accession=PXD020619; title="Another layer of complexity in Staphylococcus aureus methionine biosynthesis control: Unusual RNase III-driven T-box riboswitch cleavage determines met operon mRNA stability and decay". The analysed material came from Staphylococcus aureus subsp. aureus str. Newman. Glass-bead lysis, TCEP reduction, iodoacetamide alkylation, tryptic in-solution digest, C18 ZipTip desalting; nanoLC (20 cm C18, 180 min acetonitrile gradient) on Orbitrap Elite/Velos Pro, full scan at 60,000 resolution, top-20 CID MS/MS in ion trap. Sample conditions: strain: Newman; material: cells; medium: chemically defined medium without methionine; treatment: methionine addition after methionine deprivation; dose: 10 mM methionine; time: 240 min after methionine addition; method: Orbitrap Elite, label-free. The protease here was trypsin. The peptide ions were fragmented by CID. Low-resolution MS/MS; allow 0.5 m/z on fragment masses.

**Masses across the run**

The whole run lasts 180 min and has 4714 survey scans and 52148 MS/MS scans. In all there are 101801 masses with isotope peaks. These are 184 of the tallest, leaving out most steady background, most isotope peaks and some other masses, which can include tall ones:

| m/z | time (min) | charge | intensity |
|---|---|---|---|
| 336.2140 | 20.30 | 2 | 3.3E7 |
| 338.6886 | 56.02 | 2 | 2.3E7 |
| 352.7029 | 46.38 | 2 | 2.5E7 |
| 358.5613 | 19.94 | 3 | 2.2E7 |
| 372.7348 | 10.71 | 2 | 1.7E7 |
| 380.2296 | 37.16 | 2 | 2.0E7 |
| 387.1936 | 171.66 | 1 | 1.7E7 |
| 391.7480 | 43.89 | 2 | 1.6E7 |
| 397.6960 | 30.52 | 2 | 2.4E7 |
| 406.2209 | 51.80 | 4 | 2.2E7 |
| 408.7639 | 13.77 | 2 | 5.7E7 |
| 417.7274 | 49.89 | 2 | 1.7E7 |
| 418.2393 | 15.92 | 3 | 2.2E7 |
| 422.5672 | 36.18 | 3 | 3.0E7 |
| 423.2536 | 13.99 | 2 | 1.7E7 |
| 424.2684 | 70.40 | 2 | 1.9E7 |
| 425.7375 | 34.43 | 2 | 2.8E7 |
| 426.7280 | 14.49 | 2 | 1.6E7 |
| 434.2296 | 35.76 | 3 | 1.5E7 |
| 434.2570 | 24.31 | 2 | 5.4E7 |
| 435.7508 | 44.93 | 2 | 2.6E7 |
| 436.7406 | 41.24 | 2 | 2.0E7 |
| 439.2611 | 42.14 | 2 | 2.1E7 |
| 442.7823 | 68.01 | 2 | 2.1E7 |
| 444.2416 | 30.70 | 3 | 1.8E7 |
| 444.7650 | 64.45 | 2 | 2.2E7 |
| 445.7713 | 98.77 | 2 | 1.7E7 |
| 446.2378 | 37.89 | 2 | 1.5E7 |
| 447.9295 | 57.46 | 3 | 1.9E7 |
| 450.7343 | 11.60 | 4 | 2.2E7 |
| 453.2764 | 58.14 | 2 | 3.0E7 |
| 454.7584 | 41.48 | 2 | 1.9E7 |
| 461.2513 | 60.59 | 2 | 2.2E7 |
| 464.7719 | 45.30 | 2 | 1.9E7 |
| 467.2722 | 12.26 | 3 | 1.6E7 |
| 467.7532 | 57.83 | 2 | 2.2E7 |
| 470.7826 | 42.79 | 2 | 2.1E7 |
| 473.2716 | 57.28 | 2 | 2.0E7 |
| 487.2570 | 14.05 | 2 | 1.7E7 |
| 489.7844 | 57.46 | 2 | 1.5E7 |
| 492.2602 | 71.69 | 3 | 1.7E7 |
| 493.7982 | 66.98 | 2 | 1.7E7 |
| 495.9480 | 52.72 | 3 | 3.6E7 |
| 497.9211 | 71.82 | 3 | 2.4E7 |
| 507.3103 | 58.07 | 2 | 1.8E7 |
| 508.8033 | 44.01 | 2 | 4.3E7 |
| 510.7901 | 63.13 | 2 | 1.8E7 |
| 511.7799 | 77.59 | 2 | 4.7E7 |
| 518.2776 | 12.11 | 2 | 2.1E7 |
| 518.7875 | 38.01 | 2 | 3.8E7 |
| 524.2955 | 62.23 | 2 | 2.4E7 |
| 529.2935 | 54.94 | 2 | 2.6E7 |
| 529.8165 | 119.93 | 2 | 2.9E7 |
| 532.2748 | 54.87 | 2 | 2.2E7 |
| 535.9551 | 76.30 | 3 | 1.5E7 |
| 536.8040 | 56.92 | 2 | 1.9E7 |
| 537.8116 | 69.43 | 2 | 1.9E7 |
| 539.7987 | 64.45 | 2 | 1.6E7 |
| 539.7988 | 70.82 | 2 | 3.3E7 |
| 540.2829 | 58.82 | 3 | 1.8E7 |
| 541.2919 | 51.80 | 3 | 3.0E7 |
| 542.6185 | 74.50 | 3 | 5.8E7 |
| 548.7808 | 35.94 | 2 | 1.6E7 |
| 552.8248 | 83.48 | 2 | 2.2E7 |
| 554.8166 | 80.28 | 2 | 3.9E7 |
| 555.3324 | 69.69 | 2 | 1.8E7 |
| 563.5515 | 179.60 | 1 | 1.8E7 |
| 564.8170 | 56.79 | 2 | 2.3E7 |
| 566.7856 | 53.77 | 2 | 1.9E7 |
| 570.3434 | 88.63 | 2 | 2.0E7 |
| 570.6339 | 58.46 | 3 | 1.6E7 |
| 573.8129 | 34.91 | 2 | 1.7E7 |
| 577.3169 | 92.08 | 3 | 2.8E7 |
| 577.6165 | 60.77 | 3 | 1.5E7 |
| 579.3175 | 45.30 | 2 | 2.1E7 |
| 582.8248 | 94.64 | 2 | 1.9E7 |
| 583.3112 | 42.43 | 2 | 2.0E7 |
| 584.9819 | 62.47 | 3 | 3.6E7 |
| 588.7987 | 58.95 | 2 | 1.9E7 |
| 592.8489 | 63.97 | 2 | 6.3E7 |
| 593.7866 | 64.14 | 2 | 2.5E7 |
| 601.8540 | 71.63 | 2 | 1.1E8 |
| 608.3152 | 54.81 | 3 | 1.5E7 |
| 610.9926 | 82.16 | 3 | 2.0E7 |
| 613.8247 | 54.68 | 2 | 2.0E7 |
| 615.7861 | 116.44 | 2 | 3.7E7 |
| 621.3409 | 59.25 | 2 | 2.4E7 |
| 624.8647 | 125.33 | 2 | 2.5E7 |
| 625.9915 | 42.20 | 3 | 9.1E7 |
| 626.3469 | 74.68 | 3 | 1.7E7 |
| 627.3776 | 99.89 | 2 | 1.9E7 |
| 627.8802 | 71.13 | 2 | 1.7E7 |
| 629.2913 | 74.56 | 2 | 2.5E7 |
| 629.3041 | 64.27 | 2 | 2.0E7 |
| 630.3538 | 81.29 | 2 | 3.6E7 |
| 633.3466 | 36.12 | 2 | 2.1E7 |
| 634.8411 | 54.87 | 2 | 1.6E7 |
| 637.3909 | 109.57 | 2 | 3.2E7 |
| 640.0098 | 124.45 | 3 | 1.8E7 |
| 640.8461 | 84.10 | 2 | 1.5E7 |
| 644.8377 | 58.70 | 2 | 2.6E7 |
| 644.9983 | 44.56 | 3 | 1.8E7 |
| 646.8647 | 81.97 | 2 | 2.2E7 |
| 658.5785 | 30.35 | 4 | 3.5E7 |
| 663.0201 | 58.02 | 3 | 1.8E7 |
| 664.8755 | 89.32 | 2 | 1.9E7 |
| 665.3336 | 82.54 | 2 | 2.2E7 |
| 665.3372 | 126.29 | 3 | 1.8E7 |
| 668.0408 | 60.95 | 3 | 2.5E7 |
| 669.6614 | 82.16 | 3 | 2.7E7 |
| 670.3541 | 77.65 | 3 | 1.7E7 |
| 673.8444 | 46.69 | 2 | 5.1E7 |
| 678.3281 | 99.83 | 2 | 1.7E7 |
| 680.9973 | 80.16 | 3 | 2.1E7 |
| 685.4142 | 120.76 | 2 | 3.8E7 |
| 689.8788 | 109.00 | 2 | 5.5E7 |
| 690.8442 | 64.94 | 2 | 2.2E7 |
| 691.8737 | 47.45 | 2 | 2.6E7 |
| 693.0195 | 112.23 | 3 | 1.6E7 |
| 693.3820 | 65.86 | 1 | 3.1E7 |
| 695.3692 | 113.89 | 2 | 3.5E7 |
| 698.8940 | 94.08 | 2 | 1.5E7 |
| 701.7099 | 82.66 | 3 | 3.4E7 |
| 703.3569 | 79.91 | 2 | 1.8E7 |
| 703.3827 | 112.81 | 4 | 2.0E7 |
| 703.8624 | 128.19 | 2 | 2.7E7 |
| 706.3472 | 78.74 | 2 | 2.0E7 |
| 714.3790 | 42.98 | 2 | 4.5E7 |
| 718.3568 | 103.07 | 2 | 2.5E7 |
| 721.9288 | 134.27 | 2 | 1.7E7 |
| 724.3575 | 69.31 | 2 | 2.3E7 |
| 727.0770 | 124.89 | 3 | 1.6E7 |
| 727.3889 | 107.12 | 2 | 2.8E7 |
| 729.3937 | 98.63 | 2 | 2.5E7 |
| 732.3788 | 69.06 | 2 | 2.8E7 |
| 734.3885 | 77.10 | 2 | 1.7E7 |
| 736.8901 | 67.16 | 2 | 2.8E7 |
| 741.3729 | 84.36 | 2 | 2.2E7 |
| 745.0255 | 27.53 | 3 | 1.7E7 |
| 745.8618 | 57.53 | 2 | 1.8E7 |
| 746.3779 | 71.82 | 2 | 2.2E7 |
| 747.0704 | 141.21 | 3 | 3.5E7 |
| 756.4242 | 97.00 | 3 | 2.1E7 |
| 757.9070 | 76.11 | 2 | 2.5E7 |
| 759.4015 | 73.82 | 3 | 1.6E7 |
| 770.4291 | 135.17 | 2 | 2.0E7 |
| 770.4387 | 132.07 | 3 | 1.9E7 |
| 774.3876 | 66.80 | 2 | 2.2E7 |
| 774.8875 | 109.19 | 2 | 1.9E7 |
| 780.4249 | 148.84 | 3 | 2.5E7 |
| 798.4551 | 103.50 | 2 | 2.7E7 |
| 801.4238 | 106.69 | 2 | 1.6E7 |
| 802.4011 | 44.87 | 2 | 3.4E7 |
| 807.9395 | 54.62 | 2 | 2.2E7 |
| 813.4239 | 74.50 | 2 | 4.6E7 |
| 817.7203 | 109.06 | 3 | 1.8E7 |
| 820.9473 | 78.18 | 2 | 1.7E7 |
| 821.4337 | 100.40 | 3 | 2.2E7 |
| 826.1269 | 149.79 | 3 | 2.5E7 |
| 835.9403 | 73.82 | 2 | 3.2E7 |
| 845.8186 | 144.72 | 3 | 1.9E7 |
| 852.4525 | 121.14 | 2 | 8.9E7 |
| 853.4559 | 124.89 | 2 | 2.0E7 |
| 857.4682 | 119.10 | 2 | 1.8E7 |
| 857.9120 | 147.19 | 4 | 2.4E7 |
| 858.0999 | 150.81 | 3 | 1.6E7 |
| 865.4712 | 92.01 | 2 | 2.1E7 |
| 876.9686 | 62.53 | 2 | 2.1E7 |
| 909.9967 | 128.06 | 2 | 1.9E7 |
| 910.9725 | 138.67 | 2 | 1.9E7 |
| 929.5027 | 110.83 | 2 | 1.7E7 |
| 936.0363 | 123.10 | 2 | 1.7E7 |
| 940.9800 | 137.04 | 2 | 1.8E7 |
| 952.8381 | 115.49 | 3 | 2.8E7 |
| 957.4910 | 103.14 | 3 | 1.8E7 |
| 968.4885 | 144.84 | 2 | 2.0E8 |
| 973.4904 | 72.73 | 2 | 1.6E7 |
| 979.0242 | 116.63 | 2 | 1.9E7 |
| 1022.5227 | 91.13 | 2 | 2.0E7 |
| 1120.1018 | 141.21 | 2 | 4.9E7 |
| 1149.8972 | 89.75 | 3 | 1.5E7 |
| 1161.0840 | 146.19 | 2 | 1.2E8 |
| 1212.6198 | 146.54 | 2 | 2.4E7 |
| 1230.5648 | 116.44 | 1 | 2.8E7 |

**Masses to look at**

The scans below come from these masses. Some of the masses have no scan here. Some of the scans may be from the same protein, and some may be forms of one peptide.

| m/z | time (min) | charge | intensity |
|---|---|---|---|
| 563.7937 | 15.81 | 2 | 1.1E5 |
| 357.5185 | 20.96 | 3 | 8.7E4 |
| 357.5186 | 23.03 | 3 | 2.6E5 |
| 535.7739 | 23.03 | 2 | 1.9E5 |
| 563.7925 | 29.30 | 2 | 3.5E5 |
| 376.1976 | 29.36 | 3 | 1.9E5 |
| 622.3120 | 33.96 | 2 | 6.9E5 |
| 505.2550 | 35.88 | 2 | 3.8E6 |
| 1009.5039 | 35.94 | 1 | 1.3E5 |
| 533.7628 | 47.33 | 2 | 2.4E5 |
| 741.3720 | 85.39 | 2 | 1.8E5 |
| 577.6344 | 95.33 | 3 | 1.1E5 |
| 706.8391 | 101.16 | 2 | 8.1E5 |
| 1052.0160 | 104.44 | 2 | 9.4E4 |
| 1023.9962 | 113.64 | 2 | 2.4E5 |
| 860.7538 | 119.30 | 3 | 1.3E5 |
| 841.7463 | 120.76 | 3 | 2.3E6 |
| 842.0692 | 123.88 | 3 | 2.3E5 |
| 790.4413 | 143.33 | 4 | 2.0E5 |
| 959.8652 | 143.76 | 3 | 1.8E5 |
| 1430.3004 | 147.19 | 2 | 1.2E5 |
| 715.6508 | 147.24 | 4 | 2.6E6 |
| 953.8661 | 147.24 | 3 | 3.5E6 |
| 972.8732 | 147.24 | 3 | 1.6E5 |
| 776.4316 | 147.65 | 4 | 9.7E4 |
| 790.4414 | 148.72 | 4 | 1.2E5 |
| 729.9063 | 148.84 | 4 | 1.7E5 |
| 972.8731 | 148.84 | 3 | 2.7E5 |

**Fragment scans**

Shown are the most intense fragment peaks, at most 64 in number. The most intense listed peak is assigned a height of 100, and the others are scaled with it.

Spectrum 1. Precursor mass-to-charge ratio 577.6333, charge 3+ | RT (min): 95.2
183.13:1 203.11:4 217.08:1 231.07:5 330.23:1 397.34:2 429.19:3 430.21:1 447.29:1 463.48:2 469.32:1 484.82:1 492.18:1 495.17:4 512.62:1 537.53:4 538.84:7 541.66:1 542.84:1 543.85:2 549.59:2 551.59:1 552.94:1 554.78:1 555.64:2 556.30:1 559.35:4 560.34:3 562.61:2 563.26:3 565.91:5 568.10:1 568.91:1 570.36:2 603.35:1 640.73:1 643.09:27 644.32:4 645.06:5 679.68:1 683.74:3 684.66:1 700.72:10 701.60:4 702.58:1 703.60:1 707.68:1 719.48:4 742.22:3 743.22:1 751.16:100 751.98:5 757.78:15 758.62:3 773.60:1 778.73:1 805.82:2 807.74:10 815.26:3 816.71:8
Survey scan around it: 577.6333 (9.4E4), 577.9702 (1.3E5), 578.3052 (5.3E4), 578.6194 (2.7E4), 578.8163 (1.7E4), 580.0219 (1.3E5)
Putative IDs:
- VMTDPYVGK(cam)LTFFR (0.70)
Source protein: Elongation factor G (fusA, P68790), if the peptide is right
What each peak is: {"463.48": "y_7 2+", "643.09": "y_10 2+", "700.72": "y_11 2+", "751.16": "y_12 2+", "816.71": "y_13 2+", "231.07": "b_2", "203.11": "a_2", "807.74": "y_13-H2O 2+ or y_13-NH3 2+"}

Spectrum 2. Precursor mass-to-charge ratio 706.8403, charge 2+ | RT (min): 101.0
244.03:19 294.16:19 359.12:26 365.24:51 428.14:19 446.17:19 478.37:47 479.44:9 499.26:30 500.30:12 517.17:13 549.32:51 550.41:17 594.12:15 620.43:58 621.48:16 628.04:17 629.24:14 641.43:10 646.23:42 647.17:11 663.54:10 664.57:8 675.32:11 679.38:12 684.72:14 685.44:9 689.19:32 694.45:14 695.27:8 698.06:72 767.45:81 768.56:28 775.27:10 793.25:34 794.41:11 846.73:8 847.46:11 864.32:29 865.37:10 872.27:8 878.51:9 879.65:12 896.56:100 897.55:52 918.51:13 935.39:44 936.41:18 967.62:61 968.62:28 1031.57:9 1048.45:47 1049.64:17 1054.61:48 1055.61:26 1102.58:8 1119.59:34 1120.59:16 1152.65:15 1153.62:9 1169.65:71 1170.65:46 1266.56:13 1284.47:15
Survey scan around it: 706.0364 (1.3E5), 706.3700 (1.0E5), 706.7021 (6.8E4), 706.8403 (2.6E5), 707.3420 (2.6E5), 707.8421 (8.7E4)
Putative IDs:
- (cam)-ADDSAEFAALAFK (0.55)
- AD(cam)DSAEFAALAFK (0.25)
Source protein: Elongation factor G (fusA, P68790), if the peptide is right
What each peak is (best match): {"294.16": "y_2", "365.24": "y_3", "478.37": "y_4", "549.32": "y_5", "620.43": "y_6", "767.45": "y_7", "896.56": "y_8", "967.62": "y_9", "1054.61": "y_10", "1169.65": "y_11", "244.03": "b_2", "359.12": "b_3", "446.17": "b_4", "517.17": "b_5", "646.23": "b_6", "793.25": "b_7", "864.32": "b_8", "935.39": "b_9", "1048.45": "b_10", "1119.59": "b_11", "1266.56": "b_12", "878.51": "y_8-H2O", "428.14": "b_4-H2O", "499.26": "b_5-H2O", "775.27": "b_7-H2O", "698.06": "prec-H2O 2+", "479.44": "y_4 13C", "500.30": "b_5-H2O 13C", "550.41": "y_5 13C", "621.48": "y_6 13C", "647.17": "b_6 13C", "768.56": "y_7 13C", "794.41": "b_7 13C", "865.37": "b_8 13C", "897.55": "y_8 13C", "936.41": "b_9 13C", "968.62": "y_9 13C", "1049.64": "b_10 13C", "1055.61": "y_10 13C", "1120.59": "b_11 13C", "1170.65": "y_11 13C"}

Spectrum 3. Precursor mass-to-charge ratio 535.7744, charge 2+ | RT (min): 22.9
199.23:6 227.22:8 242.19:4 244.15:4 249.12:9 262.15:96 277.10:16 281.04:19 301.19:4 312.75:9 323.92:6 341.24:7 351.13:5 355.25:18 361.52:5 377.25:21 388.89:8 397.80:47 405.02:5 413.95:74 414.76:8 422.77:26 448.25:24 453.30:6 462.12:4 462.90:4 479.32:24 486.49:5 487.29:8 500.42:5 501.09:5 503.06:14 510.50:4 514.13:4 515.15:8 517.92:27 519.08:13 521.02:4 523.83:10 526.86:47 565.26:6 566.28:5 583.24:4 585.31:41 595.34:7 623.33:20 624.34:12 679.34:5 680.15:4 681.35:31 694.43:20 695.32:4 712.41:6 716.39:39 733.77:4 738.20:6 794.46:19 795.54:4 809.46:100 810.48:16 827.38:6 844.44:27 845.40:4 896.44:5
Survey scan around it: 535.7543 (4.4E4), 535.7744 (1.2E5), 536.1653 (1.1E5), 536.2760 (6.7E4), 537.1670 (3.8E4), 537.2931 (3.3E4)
Putative IDs:
- LLQMHAN(deam)SR (0.99)
Source protein: Elongation factor G (fusA, P68790)
What each peak is: {"262.15": "y_2", "377.25": "y_3", "448.25": "y_4", "585.31": "y_5", "716.39": "y_6", "844.44": "y_7", "422.77": "y_7 2+", "479.32": "y_8 2+", "227.22": "b_2", "355.25": "b_3", "623.33": "b_5", "694.43": "b_6", "809.46": "b_7", "896.44": "b_8", "244.15": "y_2-H2O", "827.38": "y_7-NH3", "199.23": "a_2", "595.34": "a_5", "526.86": "prec-H2O 2+", "695.32": "b_6 13C", "810.48": "b_7 13C", "845.40": "y_7 13C"}

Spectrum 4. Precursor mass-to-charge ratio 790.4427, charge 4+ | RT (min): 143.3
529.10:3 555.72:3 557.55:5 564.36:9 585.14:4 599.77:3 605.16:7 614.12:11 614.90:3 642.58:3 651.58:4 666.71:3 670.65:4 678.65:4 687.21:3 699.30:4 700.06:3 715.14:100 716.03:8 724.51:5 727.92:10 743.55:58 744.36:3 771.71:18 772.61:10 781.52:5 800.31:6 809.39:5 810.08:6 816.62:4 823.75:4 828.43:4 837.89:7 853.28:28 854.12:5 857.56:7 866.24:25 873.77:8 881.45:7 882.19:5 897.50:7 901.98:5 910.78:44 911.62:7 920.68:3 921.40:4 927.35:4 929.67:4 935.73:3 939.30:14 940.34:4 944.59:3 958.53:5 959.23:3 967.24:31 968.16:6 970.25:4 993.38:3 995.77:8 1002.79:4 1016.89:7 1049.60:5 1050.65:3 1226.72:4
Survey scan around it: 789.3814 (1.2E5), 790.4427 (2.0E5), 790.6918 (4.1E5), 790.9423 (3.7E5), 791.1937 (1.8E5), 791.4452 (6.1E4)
Putative IDs:
- (cam)-NKGVQLMLDAVIDYLPSPLDVKPIIGHR (0.20)
- NK(cam)GVQLMLDAVIDYLPSPLDVKPIIGHR (0.10)
- NKGVQLM(cam)LDAVIDYLPSPLDVKPIIGHR (0.10)
Source protein: Elongation factor G (fusA, P68790), if the peptide is right
What each peak is (best match): {"715.14": "y_13 2+", "771.71": "y_14 2+", "853.28": "y_15 2+", "910.78": "y_16 2+", "967.24": "y_17 2+", "828.43": "b_7", "564.36": "b_10 2+", "614.12": "b_11 2+", "727.92": "b_13 2+", "866.24": "b_15 2+"}

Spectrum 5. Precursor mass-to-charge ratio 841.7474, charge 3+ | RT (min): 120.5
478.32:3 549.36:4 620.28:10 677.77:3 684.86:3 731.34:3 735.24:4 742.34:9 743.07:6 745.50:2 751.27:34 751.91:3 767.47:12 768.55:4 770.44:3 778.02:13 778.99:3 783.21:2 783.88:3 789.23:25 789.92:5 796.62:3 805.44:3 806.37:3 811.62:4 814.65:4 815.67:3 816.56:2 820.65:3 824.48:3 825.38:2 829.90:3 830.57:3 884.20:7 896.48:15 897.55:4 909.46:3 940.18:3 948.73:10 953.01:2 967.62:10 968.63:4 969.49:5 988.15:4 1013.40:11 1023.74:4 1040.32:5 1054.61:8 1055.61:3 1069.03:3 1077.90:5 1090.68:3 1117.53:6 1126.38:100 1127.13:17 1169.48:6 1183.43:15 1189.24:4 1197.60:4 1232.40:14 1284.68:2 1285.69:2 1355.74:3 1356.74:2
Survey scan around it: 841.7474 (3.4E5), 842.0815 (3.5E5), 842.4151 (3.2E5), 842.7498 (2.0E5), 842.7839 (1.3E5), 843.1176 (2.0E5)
Putative IDs:
- ASNPEEEVIAKADDSAEFAALAFK (0.99)
Source protein: Elongation factor G (fusA, P68790)
What each peak is: {"478.32": "y_4", "549.36": "y_5", "767.47": "y_7", "896.48": "y_8", "967.62": "y_9", "1054.61": "y_10", "1169.48": "y_11", "1284.68": "y_12", "1355.74": "y_13", "742.34": "y_14 2+", "778.02": "y_15 2+", "884.20": "y_17 2+", "948.73": "y_18 2+", "1013.40": "y_19 2+", "1126.38": "y_21 2+", "751.27": "y_21 3+", "1183.43": "y_22 2+", "789.23": "y_22 3+", "969.49": "b_9", "988.15": "b_19 2+", "1189.24": "b_23 2+", "620.28": "y_6 or b_12 2+", "768.55": "y_7 13C", "897.55": "y_8 13C", "968.63": "y_9 13C", "1055.61": "y_10 13C", "1285.69": "y_12 13C", "1356.74": "y_13 13C"}

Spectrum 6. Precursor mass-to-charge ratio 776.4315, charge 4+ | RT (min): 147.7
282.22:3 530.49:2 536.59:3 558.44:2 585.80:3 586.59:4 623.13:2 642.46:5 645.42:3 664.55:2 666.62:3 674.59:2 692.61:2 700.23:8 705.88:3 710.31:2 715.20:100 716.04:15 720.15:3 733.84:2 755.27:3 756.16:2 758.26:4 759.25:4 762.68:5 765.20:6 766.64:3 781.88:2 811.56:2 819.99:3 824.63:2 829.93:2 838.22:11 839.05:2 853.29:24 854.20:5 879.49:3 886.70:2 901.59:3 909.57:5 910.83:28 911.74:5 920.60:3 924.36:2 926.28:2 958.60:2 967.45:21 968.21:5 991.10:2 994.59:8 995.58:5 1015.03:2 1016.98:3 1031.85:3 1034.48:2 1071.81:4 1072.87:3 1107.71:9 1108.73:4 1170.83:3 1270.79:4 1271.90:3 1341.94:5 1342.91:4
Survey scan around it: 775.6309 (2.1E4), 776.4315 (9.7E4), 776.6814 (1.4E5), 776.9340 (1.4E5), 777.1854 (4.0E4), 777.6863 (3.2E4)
Putative IDs:
- NKGVQ(deam)LMLDAVIDYLPSPLDVKPIIGHR (0.45)
- N(deam)KGVQLMLDAVIDYLPSPLDVKPIIGHR (0.35)
Source protein: Elongation factor G (fusA, P68790), if the peptide is right
What each peak is (best match): {"1034.48": "y_9", "715.20": "y_13 2+", "853.29": "y_15 2+", "910.83": "y_16 2+", "967.45": "y_17 2+", "838.22": "b_15 2+", "886.70": "b_16 2+", "282.22": "b_3-H2O"}

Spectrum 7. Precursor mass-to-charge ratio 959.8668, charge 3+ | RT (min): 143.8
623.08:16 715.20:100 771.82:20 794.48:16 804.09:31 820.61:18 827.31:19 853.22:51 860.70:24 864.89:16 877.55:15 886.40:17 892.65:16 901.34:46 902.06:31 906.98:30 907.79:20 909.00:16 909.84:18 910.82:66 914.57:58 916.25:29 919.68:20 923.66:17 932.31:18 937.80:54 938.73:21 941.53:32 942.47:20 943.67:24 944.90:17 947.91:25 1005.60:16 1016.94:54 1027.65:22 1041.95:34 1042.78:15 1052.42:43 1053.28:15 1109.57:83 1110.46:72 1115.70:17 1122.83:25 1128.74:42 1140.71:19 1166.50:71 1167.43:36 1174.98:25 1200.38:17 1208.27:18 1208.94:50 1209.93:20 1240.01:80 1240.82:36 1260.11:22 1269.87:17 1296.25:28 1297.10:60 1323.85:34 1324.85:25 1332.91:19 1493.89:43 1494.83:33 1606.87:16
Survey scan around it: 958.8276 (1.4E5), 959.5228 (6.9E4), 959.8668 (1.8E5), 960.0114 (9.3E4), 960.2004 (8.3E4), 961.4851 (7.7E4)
Putative IDs:
- GVQLM(ox)LDAVIDYLPSPLDVKPIIGHR as its M+2 isotope (0.99)
Source protein: Elongation factor G (fusA, P68790)
What each peak is: {"820.61": "y_7", "919.68": "y_8", "623.08": "y_11 2+", "715.20": "y_13 2+", "853.22": "y_15 2+", "910.82": "y_16 2+", "1016.94": "y_18 2+", "1052.42": "y_19 2+", "1109.57": "y_20 2+", "1166.50": "y_21 2+", "1240.01": "y_22 2+", "1296.25": "y_23 2+", "943.67": "b_9", "864.89": "b_16 2+ or y_23 3+"}

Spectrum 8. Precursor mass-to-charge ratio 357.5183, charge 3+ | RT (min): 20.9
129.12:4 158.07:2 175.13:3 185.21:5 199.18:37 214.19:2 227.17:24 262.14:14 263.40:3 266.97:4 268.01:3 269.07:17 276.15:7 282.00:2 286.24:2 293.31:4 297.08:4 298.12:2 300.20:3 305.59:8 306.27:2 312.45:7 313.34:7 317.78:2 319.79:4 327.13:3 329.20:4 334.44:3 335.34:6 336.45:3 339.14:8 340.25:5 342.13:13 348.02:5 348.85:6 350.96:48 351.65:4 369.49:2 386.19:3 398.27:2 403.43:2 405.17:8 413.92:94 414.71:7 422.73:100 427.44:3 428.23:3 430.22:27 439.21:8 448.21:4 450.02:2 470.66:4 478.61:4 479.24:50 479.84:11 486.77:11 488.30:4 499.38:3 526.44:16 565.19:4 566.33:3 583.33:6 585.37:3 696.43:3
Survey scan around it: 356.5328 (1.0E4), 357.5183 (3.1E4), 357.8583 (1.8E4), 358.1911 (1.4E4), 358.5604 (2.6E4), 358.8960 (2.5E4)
The same neutral mass as scan 3, in a different charge state, but 2 min earlier. The peaks in common include that scan's b_2, y_2, y_4, y_5, y_7 2+ and y_8 2+.
Putative IDs:
- LLQMHAN(deam)SR (0.90)
Source protein: Elongation factor G (fusA, P68790)
What each peak is: {"175.13": "y_1", "262.14": "y_2", "448.21": "y_4", "585.37": "y_5", "422.73": "y_7 2+", "479.24": "y_8 2+", "227.17": "b_2", "430.22": "y_4-H2O", "413.92": "y_7-H2O 2+", "199.18": "a_2"}

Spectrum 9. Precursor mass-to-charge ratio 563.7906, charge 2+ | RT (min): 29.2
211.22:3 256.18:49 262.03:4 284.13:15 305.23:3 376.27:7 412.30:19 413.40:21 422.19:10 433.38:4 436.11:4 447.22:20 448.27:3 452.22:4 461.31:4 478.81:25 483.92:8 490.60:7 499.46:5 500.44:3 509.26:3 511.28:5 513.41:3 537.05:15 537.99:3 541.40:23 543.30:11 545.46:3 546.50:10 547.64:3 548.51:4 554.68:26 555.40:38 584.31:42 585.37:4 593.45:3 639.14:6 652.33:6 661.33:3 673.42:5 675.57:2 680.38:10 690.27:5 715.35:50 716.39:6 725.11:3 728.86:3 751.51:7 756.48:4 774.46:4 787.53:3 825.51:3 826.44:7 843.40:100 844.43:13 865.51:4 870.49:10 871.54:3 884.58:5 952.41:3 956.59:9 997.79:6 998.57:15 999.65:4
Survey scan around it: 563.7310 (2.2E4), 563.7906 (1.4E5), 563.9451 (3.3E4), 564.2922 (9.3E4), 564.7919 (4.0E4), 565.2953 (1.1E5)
Relative to scan 3, this peptide measures about 56.03 Da heavier. Shared peaks include that scan's y_2. Shifted by that mass: that scan's b_7 to 865.51, b_8 to 952.41.
Putative IDs:
- (cam)-LLQMHANSR (0.85)
Source protein: Elongation factor G (fusA, P68790)
What each peak is: {"262.03": "y_2", "376.27": "y_3", "447.22": "y_4", "584.31": "y_5", "715.35": "y_6", "843.40": "y_7", "422.19": "y_7 2+", "956.59": "y_8", "478.81": "y_8 2+", "284.13": "b_2", "412.30": "b_3", "543.30": "b_4", "680.38": "b_5", "751.51": "b_6", "865.51": "b_7", "952.41": "b_8", "826.44": "y_7-NH3", "413.40": "y_7-H2O 2+", "256.18": "a_2", "652.33": "a_5", "554.68": "prec-H2O 2+", "448.27": "y_4 13C", "585.37": "y_5 13C", "716.39": "y_6 13C", "844.43": "y_7 13C"}

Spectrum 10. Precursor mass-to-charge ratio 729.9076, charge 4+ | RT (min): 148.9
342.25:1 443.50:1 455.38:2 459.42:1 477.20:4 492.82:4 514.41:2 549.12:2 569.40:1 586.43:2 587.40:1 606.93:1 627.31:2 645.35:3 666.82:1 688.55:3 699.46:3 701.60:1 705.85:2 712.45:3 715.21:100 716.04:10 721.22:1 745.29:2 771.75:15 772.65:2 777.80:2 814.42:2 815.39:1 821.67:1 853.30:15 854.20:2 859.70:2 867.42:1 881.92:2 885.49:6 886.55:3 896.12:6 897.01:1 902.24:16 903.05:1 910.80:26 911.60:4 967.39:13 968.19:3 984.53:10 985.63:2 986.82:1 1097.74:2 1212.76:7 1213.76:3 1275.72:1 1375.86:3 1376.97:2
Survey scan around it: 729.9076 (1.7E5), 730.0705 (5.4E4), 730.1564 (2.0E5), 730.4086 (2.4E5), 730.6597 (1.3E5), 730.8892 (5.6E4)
Putative IDs:
- (cam)-GVQLMLDAVIDYLPSPLDVKPIIGHR (0.70)
Source protein: Elongation factor G (fusA, P68790), if the peptide is right
What each peak is: {"715.21": "y_13 2+", "477.20": "y_13 3+", "771.75": "y_14 2+", "853.30": "y_15 2+", "910.80": "y_16 2+", "967.39": "y_17 2+", "645.35": "y_17 3+", "455.38": "b_4", "586.43": "b_5", "699.46": "b_6", "814.42": "b_7", "885.49": "b_8", "984.53": "b_9", "492.82": "b_9 2+", "1212.76": "b_11", "1375.86": "b_12", "902.24": "y_24 3+ or y_16-NH3 2+", "587.40": "b_5 13C", "815.39": "b_7 13C", "886.55": "b_8 13C", "985.63": "b_9 13C", "1213.76": "b_11 13C", "1376.97": "b_12 13C"}

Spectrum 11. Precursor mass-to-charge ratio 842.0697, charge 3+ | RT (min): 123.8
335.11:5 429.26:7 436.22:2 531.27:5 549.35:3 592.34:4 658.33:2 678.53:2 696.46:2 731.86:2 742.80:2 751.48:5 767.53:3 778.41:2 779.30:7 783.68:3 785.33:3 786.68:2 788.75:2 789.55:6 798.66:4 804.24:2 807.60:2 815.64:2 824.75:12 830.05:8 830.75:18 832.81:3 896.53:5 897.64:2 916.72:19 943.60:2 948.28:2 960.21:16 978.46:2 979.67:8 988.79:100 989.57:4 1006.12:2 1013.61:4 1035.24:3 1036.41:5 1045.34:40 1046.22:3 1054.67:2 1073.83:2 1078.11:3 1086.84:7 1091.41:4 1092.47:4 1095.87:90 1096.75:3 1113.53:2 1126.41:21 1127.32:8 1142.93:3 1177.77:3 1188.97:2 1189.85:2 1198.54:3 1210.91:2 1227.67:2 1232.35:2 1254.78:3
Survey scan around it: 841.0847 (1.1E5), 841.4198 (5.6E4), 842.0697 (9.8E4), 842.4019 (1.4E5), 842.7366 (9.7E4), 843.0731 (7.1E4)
Putative IDs: no confident match

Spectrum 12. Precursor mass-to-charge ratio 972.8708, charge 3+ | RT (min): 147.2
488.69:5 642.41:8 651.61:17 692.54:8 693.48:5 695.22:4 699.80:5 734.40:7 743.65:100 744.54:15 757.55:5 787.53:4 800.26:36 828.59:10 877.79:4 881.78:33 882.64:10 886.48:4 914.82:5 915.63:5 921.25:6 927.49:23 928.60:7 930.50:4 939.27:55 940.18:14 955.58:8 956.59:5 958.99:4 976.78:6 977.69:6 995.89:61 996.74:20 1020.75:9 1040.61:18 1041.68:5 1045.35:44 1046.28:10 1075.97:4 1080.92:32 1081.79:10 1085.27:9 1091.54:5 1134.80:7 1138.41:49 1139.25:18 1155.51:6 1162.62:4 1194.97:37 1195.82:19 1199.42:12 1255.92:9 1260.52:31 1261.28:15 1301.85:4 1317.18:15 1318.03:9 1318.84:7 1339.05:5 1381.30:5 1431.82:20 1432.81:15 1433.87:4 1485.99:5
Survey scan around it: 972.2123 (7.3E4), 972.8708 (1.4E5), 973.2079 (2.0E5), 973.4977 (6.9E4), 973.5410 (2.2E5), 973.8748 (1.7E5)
Putative IDs:
- GVQLMLDAVIDYLPSPLDVK(cam)PIIGHR (0.55)
- GVQLMLDAVIDYLPSPLDVKPIIGH(cam)R (0.15)
Source protein: Elongation factor G (fusA, P68790), if the peptide is right
What each peak is (best match): {"692.54": "y_6", "976.78": "y_8", "1091.54": "y_9", "1301.85": "y_11", "651.61": "y_11 2+", "1485.99": "y_13", "743.65": "y_13 2+", "800.26": "y_14 2+", "881.78": "y_15 2+", "939.27": "y_16 2+", "995.89": "y_17 2+", "1045.35": "y_18 2+", "1080.92": "y_19 2+", "1138.41": "y_20 2+", "1194.97": "y_21 2+", "1260.52": "y_22 2+", "1317.18": "y_23 2+", "642.41": "b_6", "757.55": "b_7", "828.59": "b_8", "927.49": "b_9", "1040.61": "b_10", "1155.51": "b_11", "1431.82": "b_13", "1020.75": "b_19 2+", "928.60": "b_9 13C", "1041.68": "b_10 13C", "1432.81": "b_13 13C"}

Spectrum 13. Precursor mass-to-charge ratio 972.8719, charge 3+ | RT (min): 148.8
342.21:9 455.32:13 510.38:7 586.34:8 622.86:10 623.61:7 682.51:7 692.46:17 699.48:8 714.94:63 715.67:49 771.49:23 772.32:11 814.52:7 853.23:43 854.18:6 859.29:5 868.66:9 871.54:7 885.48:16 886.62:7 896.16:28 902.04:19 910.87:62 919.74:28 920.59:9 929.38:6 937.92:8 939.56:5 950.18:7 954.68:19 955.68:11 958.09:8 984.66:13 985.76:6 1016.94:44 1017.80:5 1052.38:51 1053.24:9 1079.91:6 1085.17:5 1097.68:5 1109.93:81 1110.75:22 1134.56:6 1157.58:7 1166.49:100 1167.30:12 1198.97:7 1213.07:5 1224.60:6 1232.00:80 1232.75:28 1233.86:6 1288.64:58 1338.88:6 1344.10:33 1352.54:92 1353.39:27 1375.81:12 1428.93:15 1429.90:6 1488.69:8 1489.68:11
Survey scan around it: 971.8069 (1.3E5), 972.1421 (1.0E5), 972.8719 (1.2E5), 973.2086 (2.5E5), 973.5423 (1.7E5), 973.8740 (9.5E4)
Putative IDs:
- (cam)-GVQLMLDAVIDYLPSPLDVKPIIGHR (0.65)
Source protein: Elongation factor G (fusA, P68790), if the peptide is right
What each peak is: {"692.46": "y_6", "919.74": "y_8", "622.86": "y_11 2+", "1428.93": "y_13", "714.94": "y_13 2+", "771.49": "y_14 2+", "853.23": "y_15 2+", "910.87": "y_16 2+", "1016.94": "y_18 2+", "1052.38": "y_19 2+", "1109.93": "y_20 2+", "1166.49": "y_21 2+", "1232.00": "y_22 2+", "1288.64": "y_23 2+", "859.29": "y_23 3+", "1352.54": "y_24 2+", "342.21": "b_3", "455.32": "b_4", "586.34": "b_5", "699.48": "b_6", "814.52": "b_7", "885.48": "b_8", "984.66": "b_9", "1097.68": "b_10", "1375.81": "b_12", "958.09": "y_17-H2O 2+", "682.51": "b_6-NH3", "886.62": "b_8 13C", "920.59": "y_8 13C", "985.76": "b_9 13C", "1429.90": "y_13 13C"}

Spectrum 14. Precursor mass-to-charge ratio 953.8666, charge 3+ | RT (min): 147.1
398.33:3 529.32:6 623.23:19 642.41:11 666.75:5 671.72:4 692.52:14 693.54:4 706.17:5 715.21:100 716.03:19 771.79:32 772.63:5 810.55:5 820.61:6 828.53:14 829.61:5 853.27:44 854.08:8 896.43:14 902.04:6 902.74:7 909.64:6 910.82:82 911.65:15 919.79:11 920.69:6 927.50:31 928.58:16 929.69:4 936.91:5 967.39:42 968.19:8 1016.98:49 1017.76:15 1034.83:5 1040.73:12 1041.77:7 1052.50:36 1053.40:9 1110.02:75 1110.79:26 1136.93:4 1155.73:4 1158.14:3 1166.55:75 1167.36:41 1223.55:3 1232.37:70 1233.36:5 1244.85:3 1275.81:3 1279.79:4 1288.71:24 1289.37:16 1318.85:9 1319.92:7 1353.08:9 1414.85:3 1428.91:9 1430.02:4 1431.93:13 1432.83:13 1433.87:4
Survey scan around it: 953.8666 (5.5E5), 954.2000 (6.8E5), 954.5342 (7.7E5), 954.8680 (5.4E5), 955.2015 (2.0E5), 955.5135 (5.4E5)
Putative IDs:
- GVQLMLDAVIDYLPSPLDVKPIIGHR (0.99)
Source protein: Elongation factor G (fusA, P68790)
What each peak is: {"692.52": "y_6", "820.61": "y_7", "919.79": "y_8", "1034.83": "y_9", "1244.85": "y_11", "623.23": "y_11 2+", "666.75": "y_12 2+", "1428.91": "y_13", "715.21": "y_13 2+", "771.79": "y_14 2+", "853.27": "y_15 2+", "910.82": "y_16 2+", "967.39": "y_17 2+", "1016.98": "y_18 2+", "1052.50": "y_19 2+", "1110.02": "y_20 2+", "1166.55": "y_21 2+", "1288.71": "y_23 2+", "398.33": "b_4", "529.32": "b_5", "642.41": "b_6", "828.53": "b_8", "927.50": "b_9", "1040.73": "b_10", "1155.73": "b_11", "1318.85": "b_12", "1431.93": "b_13", "706.17": "y_13-H2O 2+", "810.55": "b_8-H2O", "909.64": "b_9-H2O", "1414.85": "b_13-NH3", "693.54": "y_6 13C", "829.61": "b_8 13C", "920.69": "y_8 13C", "928.58": "b_9 13C", "1041.77": "b_10 13C", "1319.92": "b_12 13C", "1430.02": "y_13 13C", "1432.83": "b_13 13C"}

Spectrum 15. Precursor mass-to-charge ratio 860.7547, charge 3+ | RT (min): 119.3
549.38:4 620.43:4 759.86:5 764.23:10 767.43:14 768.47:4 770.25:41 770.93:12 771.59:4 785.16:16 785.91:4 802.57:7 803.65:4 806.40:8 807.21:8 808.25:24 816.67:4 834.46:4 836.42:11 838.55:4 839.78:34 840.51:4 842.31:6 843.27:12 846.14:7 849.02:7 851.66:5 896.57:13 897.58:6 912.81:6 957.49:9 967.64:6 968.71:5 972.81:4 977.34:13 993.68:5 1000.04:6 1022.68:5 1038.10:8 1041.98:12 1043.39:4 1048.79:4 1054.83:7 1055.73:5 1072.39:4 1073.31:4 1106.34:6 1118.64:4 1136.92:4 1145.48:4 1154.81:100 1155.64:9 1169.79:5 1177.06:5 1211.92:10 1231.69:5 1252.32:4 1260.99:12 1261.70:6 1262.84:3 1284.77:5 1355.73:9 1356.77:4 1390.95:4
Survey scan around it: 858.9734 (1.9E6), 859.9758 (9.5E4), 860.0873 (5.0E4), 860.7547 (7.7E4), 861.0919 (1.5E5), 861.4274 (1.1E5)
Relative to scan 5, the neutral mass is about 57.02 Da heavier. Recurring here: that scan's y_5, y_7, y_8, y_9, y_11, y_12 and y_13. Shifted by that mass, divided by the ion's charge: scan 5's y_14 2+ to 770.93, y_18 2+ to 977.34, y_19 2+ to 1041.98, y_21 2+ to 1154.81, y_21 3+ to 770.25.
Putative IDs:
- ASNPEEEVIAK(cam)ADDSAEFAALAFK (0.65)
Source protein: Elongation factor G (fusA, P68790), if the peptide is right
What each peak is: {"549.38": "y_5", "620.43": "y_6", "767.43": "y_7", "896.57": "y_8", "967.64": "y_9", "1169.79": "y_11", "1284.77": "y_12", "1355.73": "y_13", "770.93": "y_14 2+", "977.34": "y_18 2+", "1041.98": "y_19 2+", "1106.34": "y_20 2+", "1154.81": "y_21 2+", "770.25": "y_21 3+", "1211.92": "y_22 2+", "808.25": "y_22 3+", "843.27": "b_16 2+", "764.23": "b_14 2+ or y_21-H2O 3+", "768.47": "y_7 13C", "897.58": "y_8 13C", "968.71": "y_9 13C", "1356.77": "y_13 13C"}

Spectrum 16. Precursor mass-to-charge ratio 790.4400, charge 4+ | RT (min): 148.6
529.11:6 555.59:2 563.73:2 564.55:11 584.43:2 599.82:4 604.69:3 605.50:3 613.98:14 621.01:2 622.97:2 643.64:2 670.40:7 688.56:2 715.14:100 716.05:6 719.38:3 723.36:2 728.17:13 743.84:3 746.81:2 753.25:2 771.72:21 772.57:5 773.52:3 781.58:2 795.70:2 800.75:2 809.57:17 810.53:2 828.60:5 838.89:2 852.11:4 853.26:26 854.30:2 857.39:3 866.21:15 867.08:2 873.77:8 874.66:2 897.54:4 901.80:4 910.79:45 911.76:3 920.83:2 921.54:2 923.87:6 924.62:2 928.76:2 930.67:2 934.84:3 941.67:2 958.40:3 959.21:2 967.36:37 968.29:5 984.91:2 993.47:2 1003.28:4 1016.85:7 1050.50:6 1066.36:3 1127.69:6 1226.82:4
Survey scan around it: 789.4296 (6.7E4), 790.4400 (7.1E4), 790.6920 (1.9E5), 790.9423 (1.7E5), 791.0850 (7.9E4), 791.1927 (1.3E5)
Putative IDs:
- (cam)-NKGVQLMLDAVIDYLPSPLDVKPIIGHR (0.45)
- NK(cam)GVQLMLDAVIDYLPSPLDVKPIIGHR (0.15)
Source protein: Elongation factor G (fusA, P68790), if the peptide is right
What each peak is (best match): {"715.14": "y_13 2+", "771.72": "y_14 2+", "853.26": "y_15 2+", "910.79": "y_16 2+", "967.36": "y_17 2+", "584.43": "b_5", "828.60": "b_7", "941.67": "b_8", "1127.69": "b_10", "564.55": "b_10 2+", "613.98": "b_11 2+", "728.17": "b_13 2+", "809.57": "b_14 2+", "866.21": "b_15 2+"}

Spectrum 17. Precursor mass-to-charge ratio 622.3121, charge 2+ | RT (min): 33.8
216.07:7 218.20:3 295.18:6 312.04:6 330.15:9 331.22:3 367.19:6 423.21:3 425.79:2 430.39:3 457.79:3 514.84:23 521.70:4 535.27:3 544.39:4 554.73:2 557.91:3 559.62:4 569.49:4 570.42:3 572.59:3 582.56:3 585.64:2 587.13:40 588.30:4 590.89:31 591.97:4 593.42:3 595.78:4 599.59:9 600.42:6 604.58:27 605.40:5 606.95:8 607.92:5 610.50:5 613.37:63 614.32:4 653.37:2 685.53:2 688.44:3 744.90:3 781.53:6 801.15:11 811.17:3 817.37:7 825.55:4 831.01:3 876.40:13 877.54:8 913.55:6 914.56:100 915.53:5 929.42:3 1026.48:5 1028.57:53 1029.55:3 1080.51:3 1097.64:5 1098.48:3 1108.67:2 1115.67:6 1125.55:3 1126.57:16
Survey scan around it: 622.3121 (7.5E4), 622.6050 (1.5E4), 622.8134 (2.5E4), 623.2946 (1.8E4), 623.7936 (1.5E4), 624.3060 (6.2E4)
Putative IDs:
- (cam)-ASNPEEEVIAK (0.70)
Source protein: Elongation factor G (fusA, P68790), if the peptide is right
What each peak is: {"218.20": "y_2", "430.39": "y_4", "688.44": "y_6", "817.37": "y_7", "914.56": "y_8", "1028.57": "y_9", "514.84": "y_9 2+", "1115.67": "y_10", "216.07": "b_2", "330.15": "b_3", "913.55": "b_8", "1026.48": "b_9", "312.04": "b_3-H2O", "1080.51": "b_10-NH3", "613.37": "prec-H2O 2+", "915.53": "y_8 13C", "1029.55": "y_9 13C"}

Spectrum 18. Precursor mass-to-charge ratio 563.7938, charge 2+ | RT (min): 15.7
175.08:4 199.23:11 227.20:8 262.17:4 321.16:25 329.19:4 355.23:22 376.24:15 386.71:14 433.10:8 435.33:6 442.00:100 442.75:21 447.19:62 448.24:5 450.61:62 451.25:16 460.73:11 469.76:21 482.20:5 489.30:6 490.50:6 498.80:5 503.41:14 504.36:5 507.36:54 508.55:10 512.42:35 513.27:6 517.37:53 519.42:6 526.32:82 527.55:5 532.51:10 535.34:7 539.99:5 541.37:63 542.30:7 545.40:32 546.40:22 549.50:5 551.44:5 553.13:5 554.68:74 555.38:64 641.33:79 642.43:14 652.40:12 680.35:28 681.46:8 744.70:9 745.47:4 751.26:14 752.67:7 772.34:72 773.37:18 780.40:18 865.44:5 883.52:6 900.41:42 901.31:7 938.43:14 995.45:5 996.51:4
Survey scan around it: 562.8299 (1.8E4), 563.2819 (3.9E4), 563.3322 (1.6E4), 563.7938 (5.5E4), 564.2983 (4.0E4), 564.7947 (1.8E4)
Same precursor as scan 9, but 13 min earlier. A modification may sit on another residue here, which would move the fragments between the two sites. The peaks in common include scan 9's b_5, b_6, b_7, y_2, y_3 and y_4.
Putative IDs:
- LLQMH(cam)ANSR (0.75)
Source protein: Elongation factor G (fusA, P68790), if the peptide is right
What each peak is: {"175.08": "y_1", "262.17": "y_2", "376.24": "y_3", "447.19": "y_4", "641.33": "y_5", "321.16": "y_5 2+", "772.34": "y_6", "386.71": "y_6 2+", "900.41": "y_7", "450.61": "y_7 2+", "507.36": "y_8 2+", "227.20": "b_2", "355.23": "b_3", "680.35": "b_5", "751.26": "b_6", "865.44": "b_7", "995.45": "y_8-H2O", "199.23": "a_2", "652.40": "a_5", "554.68": "prec-H2O 2+", "448.24": "y_4 13C", "642.43": "y_5 13C", "681.46": "b_5 13C", "773.37": "y_6 13C", "901.31": "y_7 13C"}

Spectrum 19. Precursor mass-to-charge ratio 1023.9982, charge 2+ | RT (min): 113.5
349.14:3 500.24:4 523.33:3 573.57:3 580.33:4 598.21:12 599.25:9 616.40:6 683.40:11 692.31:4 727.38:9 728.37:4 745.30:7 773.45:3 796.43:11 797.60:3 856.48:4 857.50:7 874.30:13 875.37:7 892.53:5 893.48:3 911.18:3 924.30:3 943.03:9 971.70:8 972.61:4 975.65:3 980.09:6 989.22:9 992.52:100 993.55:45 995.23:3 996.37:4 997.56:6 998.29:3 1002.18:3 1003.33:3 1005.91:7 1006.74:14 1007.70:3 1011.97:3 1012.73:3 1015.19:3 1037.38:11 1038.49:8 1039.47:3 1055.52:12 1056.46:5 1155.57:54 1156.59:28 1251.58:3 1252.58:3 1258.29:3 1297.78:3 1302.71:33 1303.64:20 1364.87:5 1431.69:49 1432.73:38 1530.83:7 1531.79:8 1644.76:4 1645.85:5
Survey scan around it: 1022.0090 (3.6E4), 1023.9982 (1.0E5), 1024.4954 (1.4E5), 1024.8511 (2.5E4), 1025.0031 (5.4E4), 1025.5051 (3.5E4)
Putative IDs:
- Q(deam)ATTNVEFYPVLC(cam)GTAFK (0.65)
- QATTN(deam)VEFYPVLC(cam)GTAFK (0.20)
Source protein: Elongation factor G (fusA, P68790)
What each peak is (best match): {"523.33": "y_5", "683.40": "y_6", "796.43": "y_7", "992.52": "y_9", "1155.57": "y_10", "1302.71": "y_11", "1431.69": "y_12", "1530.83": "y_13", "1644.76": "y_14", "616.40": "b_6", "745.30": "b_7", "892.53": "b_8", "1055.52": "b_9", "1251.58": "b_11", "500.24": "b_5-NH3", "598.21": "b_6-H2O", "727.38": "b_7-H2O", "874.30": "b_8-H2O", "1037.38": "b_9-H2O", "1015.19": "prec-H2O 2+", "797.60": "y_7 13C", "893.48": "b_8 13C", "993.55": "y_9 13C", "1056.46": "b_9 13C", "1156.59": "y_10 13C", "1252.58": "b_11 13C", "1303.64": "y_11 13C", "1432.73": "y_12 13C"}

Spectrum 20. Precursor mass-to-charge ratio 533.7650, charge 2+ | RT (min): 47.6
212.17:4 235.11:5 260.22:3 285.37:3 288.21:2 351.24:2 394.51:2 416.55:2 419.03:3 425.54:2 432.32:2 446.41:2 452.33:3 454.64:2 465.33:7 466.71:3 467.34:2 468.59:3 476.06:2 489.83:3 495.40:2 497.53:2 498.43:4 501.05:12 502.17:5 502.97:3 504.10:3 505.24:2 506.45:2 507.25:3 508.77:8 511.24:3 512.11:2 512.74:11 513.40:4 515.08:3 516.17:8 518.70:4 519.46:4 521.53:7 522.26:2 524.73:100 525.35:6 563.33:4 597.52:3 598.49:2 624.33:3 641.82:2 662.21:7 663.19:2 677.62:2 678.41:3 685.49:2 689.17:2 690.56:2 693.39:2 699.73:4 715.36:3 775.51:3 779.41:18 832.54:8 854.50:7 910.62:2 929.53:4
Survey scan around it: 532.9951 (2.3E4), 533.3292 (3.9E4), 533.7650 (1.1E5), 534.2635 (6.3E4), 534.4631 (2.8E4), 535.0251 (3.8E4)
Putative IDs:
- (cam)-VMTDPYVGK (0.50)
Source protein: Elongation factor G (fusA, P68790), if the peptide is right
What each peak is: {"563.33": "y_5", "678.41": "y_6", "779.41": "y_7", "288.21": "b_2", "260.22": "a_2", "524.73": "prec-H2O 2+"}

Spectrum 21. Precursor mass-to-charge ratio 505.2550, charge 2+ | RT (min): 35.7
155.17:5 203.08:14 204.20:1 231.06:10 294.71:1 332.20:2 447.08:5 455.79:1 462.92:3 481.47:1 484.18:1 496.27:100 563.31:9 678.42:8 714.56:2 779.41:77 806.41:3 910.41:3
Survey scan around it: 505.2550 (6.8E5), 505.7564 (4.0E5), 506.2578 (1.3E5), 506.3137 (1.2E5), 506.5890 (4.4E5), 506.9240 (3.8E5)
Putative IDs:
- VMTDPYVGK (0.99)
Source protein: Elongation factor G (fusA, P68790)
What each peak is: {"204.20": "y_2", "563.31": "y_5", "678.42": "y_6", "779.41": "y_7", "910.41": "y_8", "231.06": "b_2", "332.20": "b_3", "447.08": "b_4", "806.41": "b_7", "203.08": "a_2", "496.27": "prec-H2O 2+"}

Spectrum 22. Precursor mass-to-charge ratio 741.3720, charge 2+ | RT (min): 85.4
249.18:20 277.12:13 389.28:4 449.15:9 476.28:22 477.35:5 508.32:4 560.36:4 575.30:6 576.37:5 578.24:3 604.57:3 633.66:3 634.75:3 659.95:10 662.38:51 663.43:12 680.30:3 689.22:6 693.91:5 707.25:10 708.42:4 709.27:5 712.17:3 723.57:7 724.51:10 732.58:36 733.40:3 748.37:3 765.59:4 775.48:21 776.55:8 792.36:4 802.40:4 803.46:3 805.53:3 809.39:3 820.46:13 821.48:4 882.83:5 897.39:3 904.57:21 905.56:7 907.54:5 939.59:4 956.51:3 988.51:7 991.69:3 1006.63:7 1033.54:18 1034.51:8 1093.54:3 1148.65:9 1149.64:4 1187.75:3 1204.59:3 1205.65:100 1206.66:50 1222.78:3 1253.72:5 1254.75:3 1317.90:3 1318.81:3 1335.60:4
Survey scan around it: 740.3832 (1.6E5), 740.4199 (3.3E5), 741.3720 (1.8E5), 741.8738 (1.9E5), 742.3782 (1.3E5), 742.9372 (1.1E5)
Putative IDs:
- YLGDEEISVSELK (0.99)
Source protein: Elongation factor G (fusA, P68790)
What each peak is: {"389.28": "y_3", "476.28": "y_4", "575.30": "y_5", "662.38": "y_6", "775.48": "y_7", "904.57": "y_8", "1033.54": "y_9", "1148.65": "y_10", "1205.65": "y_11", "1318.81": "y_12", "659.95": "y_12 2+", "277.12": "b_2", "449.15": "b_4", "578.24": "b_5", "707.25": "b_6", "820.46": "b_7", "907.54": "b_8", "1093.54": "b_10", "1335.60": "b_12", "560.36": "b_5-H2O", "689.22": "b_6-H2O", "802.40": "b_7-H2O", "988.51": "b_9-H2O", "1204.59": "b_11-H2O", "249.18": "a_2", "792.36": "a_7", "732.58": "prec-H2O 2+", "477.35": "y_4 13C", "663.43": "y_6 13C", "708.42": "b_6 13C", "776.55": "y_7 13C", "821.48": "b_7 13C", "905.56": "y_8 13C", "1034.51": "y_9 13C", "1149.64": "y_10 13C", "1206.66": "y_11 13C"}

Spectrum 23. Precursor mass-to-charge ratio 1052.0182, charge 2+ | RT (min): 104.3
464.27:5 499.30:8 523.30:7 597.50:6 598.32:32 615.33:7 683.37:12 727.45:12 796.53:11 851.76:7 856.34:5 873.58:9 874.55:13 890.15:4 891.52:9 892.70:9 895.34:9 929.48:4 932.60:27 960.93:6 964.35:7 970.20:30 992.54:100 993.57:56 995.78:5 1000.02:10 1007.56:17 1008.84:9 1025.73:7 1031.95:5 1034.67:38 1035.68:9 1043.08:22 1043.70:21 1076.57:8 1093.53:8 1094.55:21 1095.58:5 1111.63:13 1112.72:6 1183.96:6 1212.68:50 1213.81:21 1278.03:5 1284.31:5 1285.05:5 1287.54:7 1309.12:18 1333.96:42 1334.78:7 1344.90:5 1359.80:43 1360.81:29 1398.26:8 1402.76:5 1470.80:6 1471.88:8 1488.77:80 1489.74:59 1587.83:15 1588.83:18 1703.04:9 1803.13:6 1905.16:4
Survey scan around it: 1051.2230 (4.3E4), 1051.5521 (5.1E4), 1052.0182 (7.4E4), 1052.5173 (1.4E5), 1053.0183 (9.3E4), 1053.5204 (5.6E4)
Putative IDs: no peptide assigned

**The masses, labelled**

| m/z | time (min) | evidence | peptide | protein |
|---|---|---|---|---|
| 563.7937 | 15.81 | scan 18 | LLQMH(cam)ANSR (uncertain) | fusA, if the peptide is right |
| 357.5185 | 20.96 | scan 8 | LLQMHAN(deam)SR | fusA |
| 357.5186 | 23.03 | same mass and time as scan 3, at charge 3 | LLQMHAN(deam)SR | fusA |
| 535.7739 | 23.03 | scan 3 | LLQMHAN(deam)SR | fusA |
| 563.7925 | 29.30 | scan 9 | (cam)-LLQMHANSR | fusA |
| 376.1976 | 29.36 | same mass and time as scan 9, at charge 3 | (cam)-LLQMHANSR | fusA |
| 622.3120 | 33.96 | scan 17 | (cam)-ASNPEEEVIAK (uncertain) | fusA, if the peptide is right |
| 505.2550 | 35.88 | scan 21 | VMTDPYVGK | fusA |
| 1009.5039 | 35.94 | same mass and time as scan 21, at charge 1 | VMTDPYVGK | fusA |
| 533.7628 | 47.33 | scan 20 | (cam)-VMTDPYVGK (uncertain) | fusA, if the peptide is right |
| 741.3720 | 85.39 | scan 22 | YLGDEEISVSELK | fusA |
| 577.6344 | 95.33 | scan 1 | VMTDPYVGK(cam)LTFFR (uncertain) | fusA, if the peptide is right |
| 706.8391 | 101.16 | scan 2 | (cam)-ADDSAEFAALAFK (uncertain) | fusA, if the peptide is right |
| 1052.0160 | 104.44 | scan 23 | unassigned | - |
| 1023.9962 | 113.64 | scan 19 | Q(deam)ATTNVEFYPVLC(cam)GTAFK (site uncertain) | fusA |
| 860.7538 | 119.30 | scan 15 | ASNPEEEVIAK(cam)ADDSAEFAALAFK (uncertain) | fusA, if the peptide is right |
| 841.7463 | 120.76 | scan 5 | ASNPEEEVIAKADDSAEFAALAFK | fusA |
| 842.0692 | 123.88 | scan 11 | unassigned | - |
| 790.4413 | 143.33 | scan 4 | (cam)-NKGVQLMLDAVIDYLPSPLDVKPIIGHR (only a guess) | fusA, if the peptide is right |
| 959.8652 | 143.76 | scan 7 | GVQLM(ox)LDAVIDYLPSPLDVKPIIGHR as its M+2 isotope | fusA |
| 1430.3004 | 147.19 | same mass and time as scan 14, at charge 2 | GVQLMLDAVIDYLPSPLDVKPIIGHR | fusA |
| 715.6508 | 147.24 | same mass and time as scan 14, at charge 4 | GVQLMLDAVIDYLPSPLDVKPIIGHR | fusA |
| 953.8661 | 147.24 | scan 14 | GVQLMLDAVIDYLPSPLDVKPIIGHR | fusA |
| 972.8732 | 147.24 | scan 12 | GVQLMLDAVIDYLPSPLDVK(cam)PIIGHR (uncertain) | fusA, if the peptide is right |
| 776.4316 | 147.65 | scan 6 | NKGVQ(deam)LMLDAVIDYLPSPLDVKPIIGHR (only a guess) | fusA, if the peptide is right |
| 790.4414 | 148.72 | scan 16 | (cam)-NKGVQLMLDAVIDYLPSPLDVKPIIGHR (only a guess) | fusA, if the peptide is right |
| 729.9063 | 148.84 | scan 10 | (cam)-GVQLMLDAVIDYLPSPLDVKPIIGHR (uncertain) | fusA, if the peptide is right |
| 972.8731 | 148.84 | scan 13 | (cam)-GVQLMLDAVIDYLPSPLDVKPIIGHR (uncertain) | fusA, if the peptide is right |

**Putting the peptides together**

- Scans 3, 5, 7, 8, 9, 14, 19, 21 and 22: 6 peptides of Elongation factor G (fusA, P68790). These scans cover residues 229-241, 246-263, 266-324 and 355-363 of its 693 residues. Scans 1, 2, 4, 6, 10, 12, 13, 15, 16, 17, 18 and 20 may belong here too.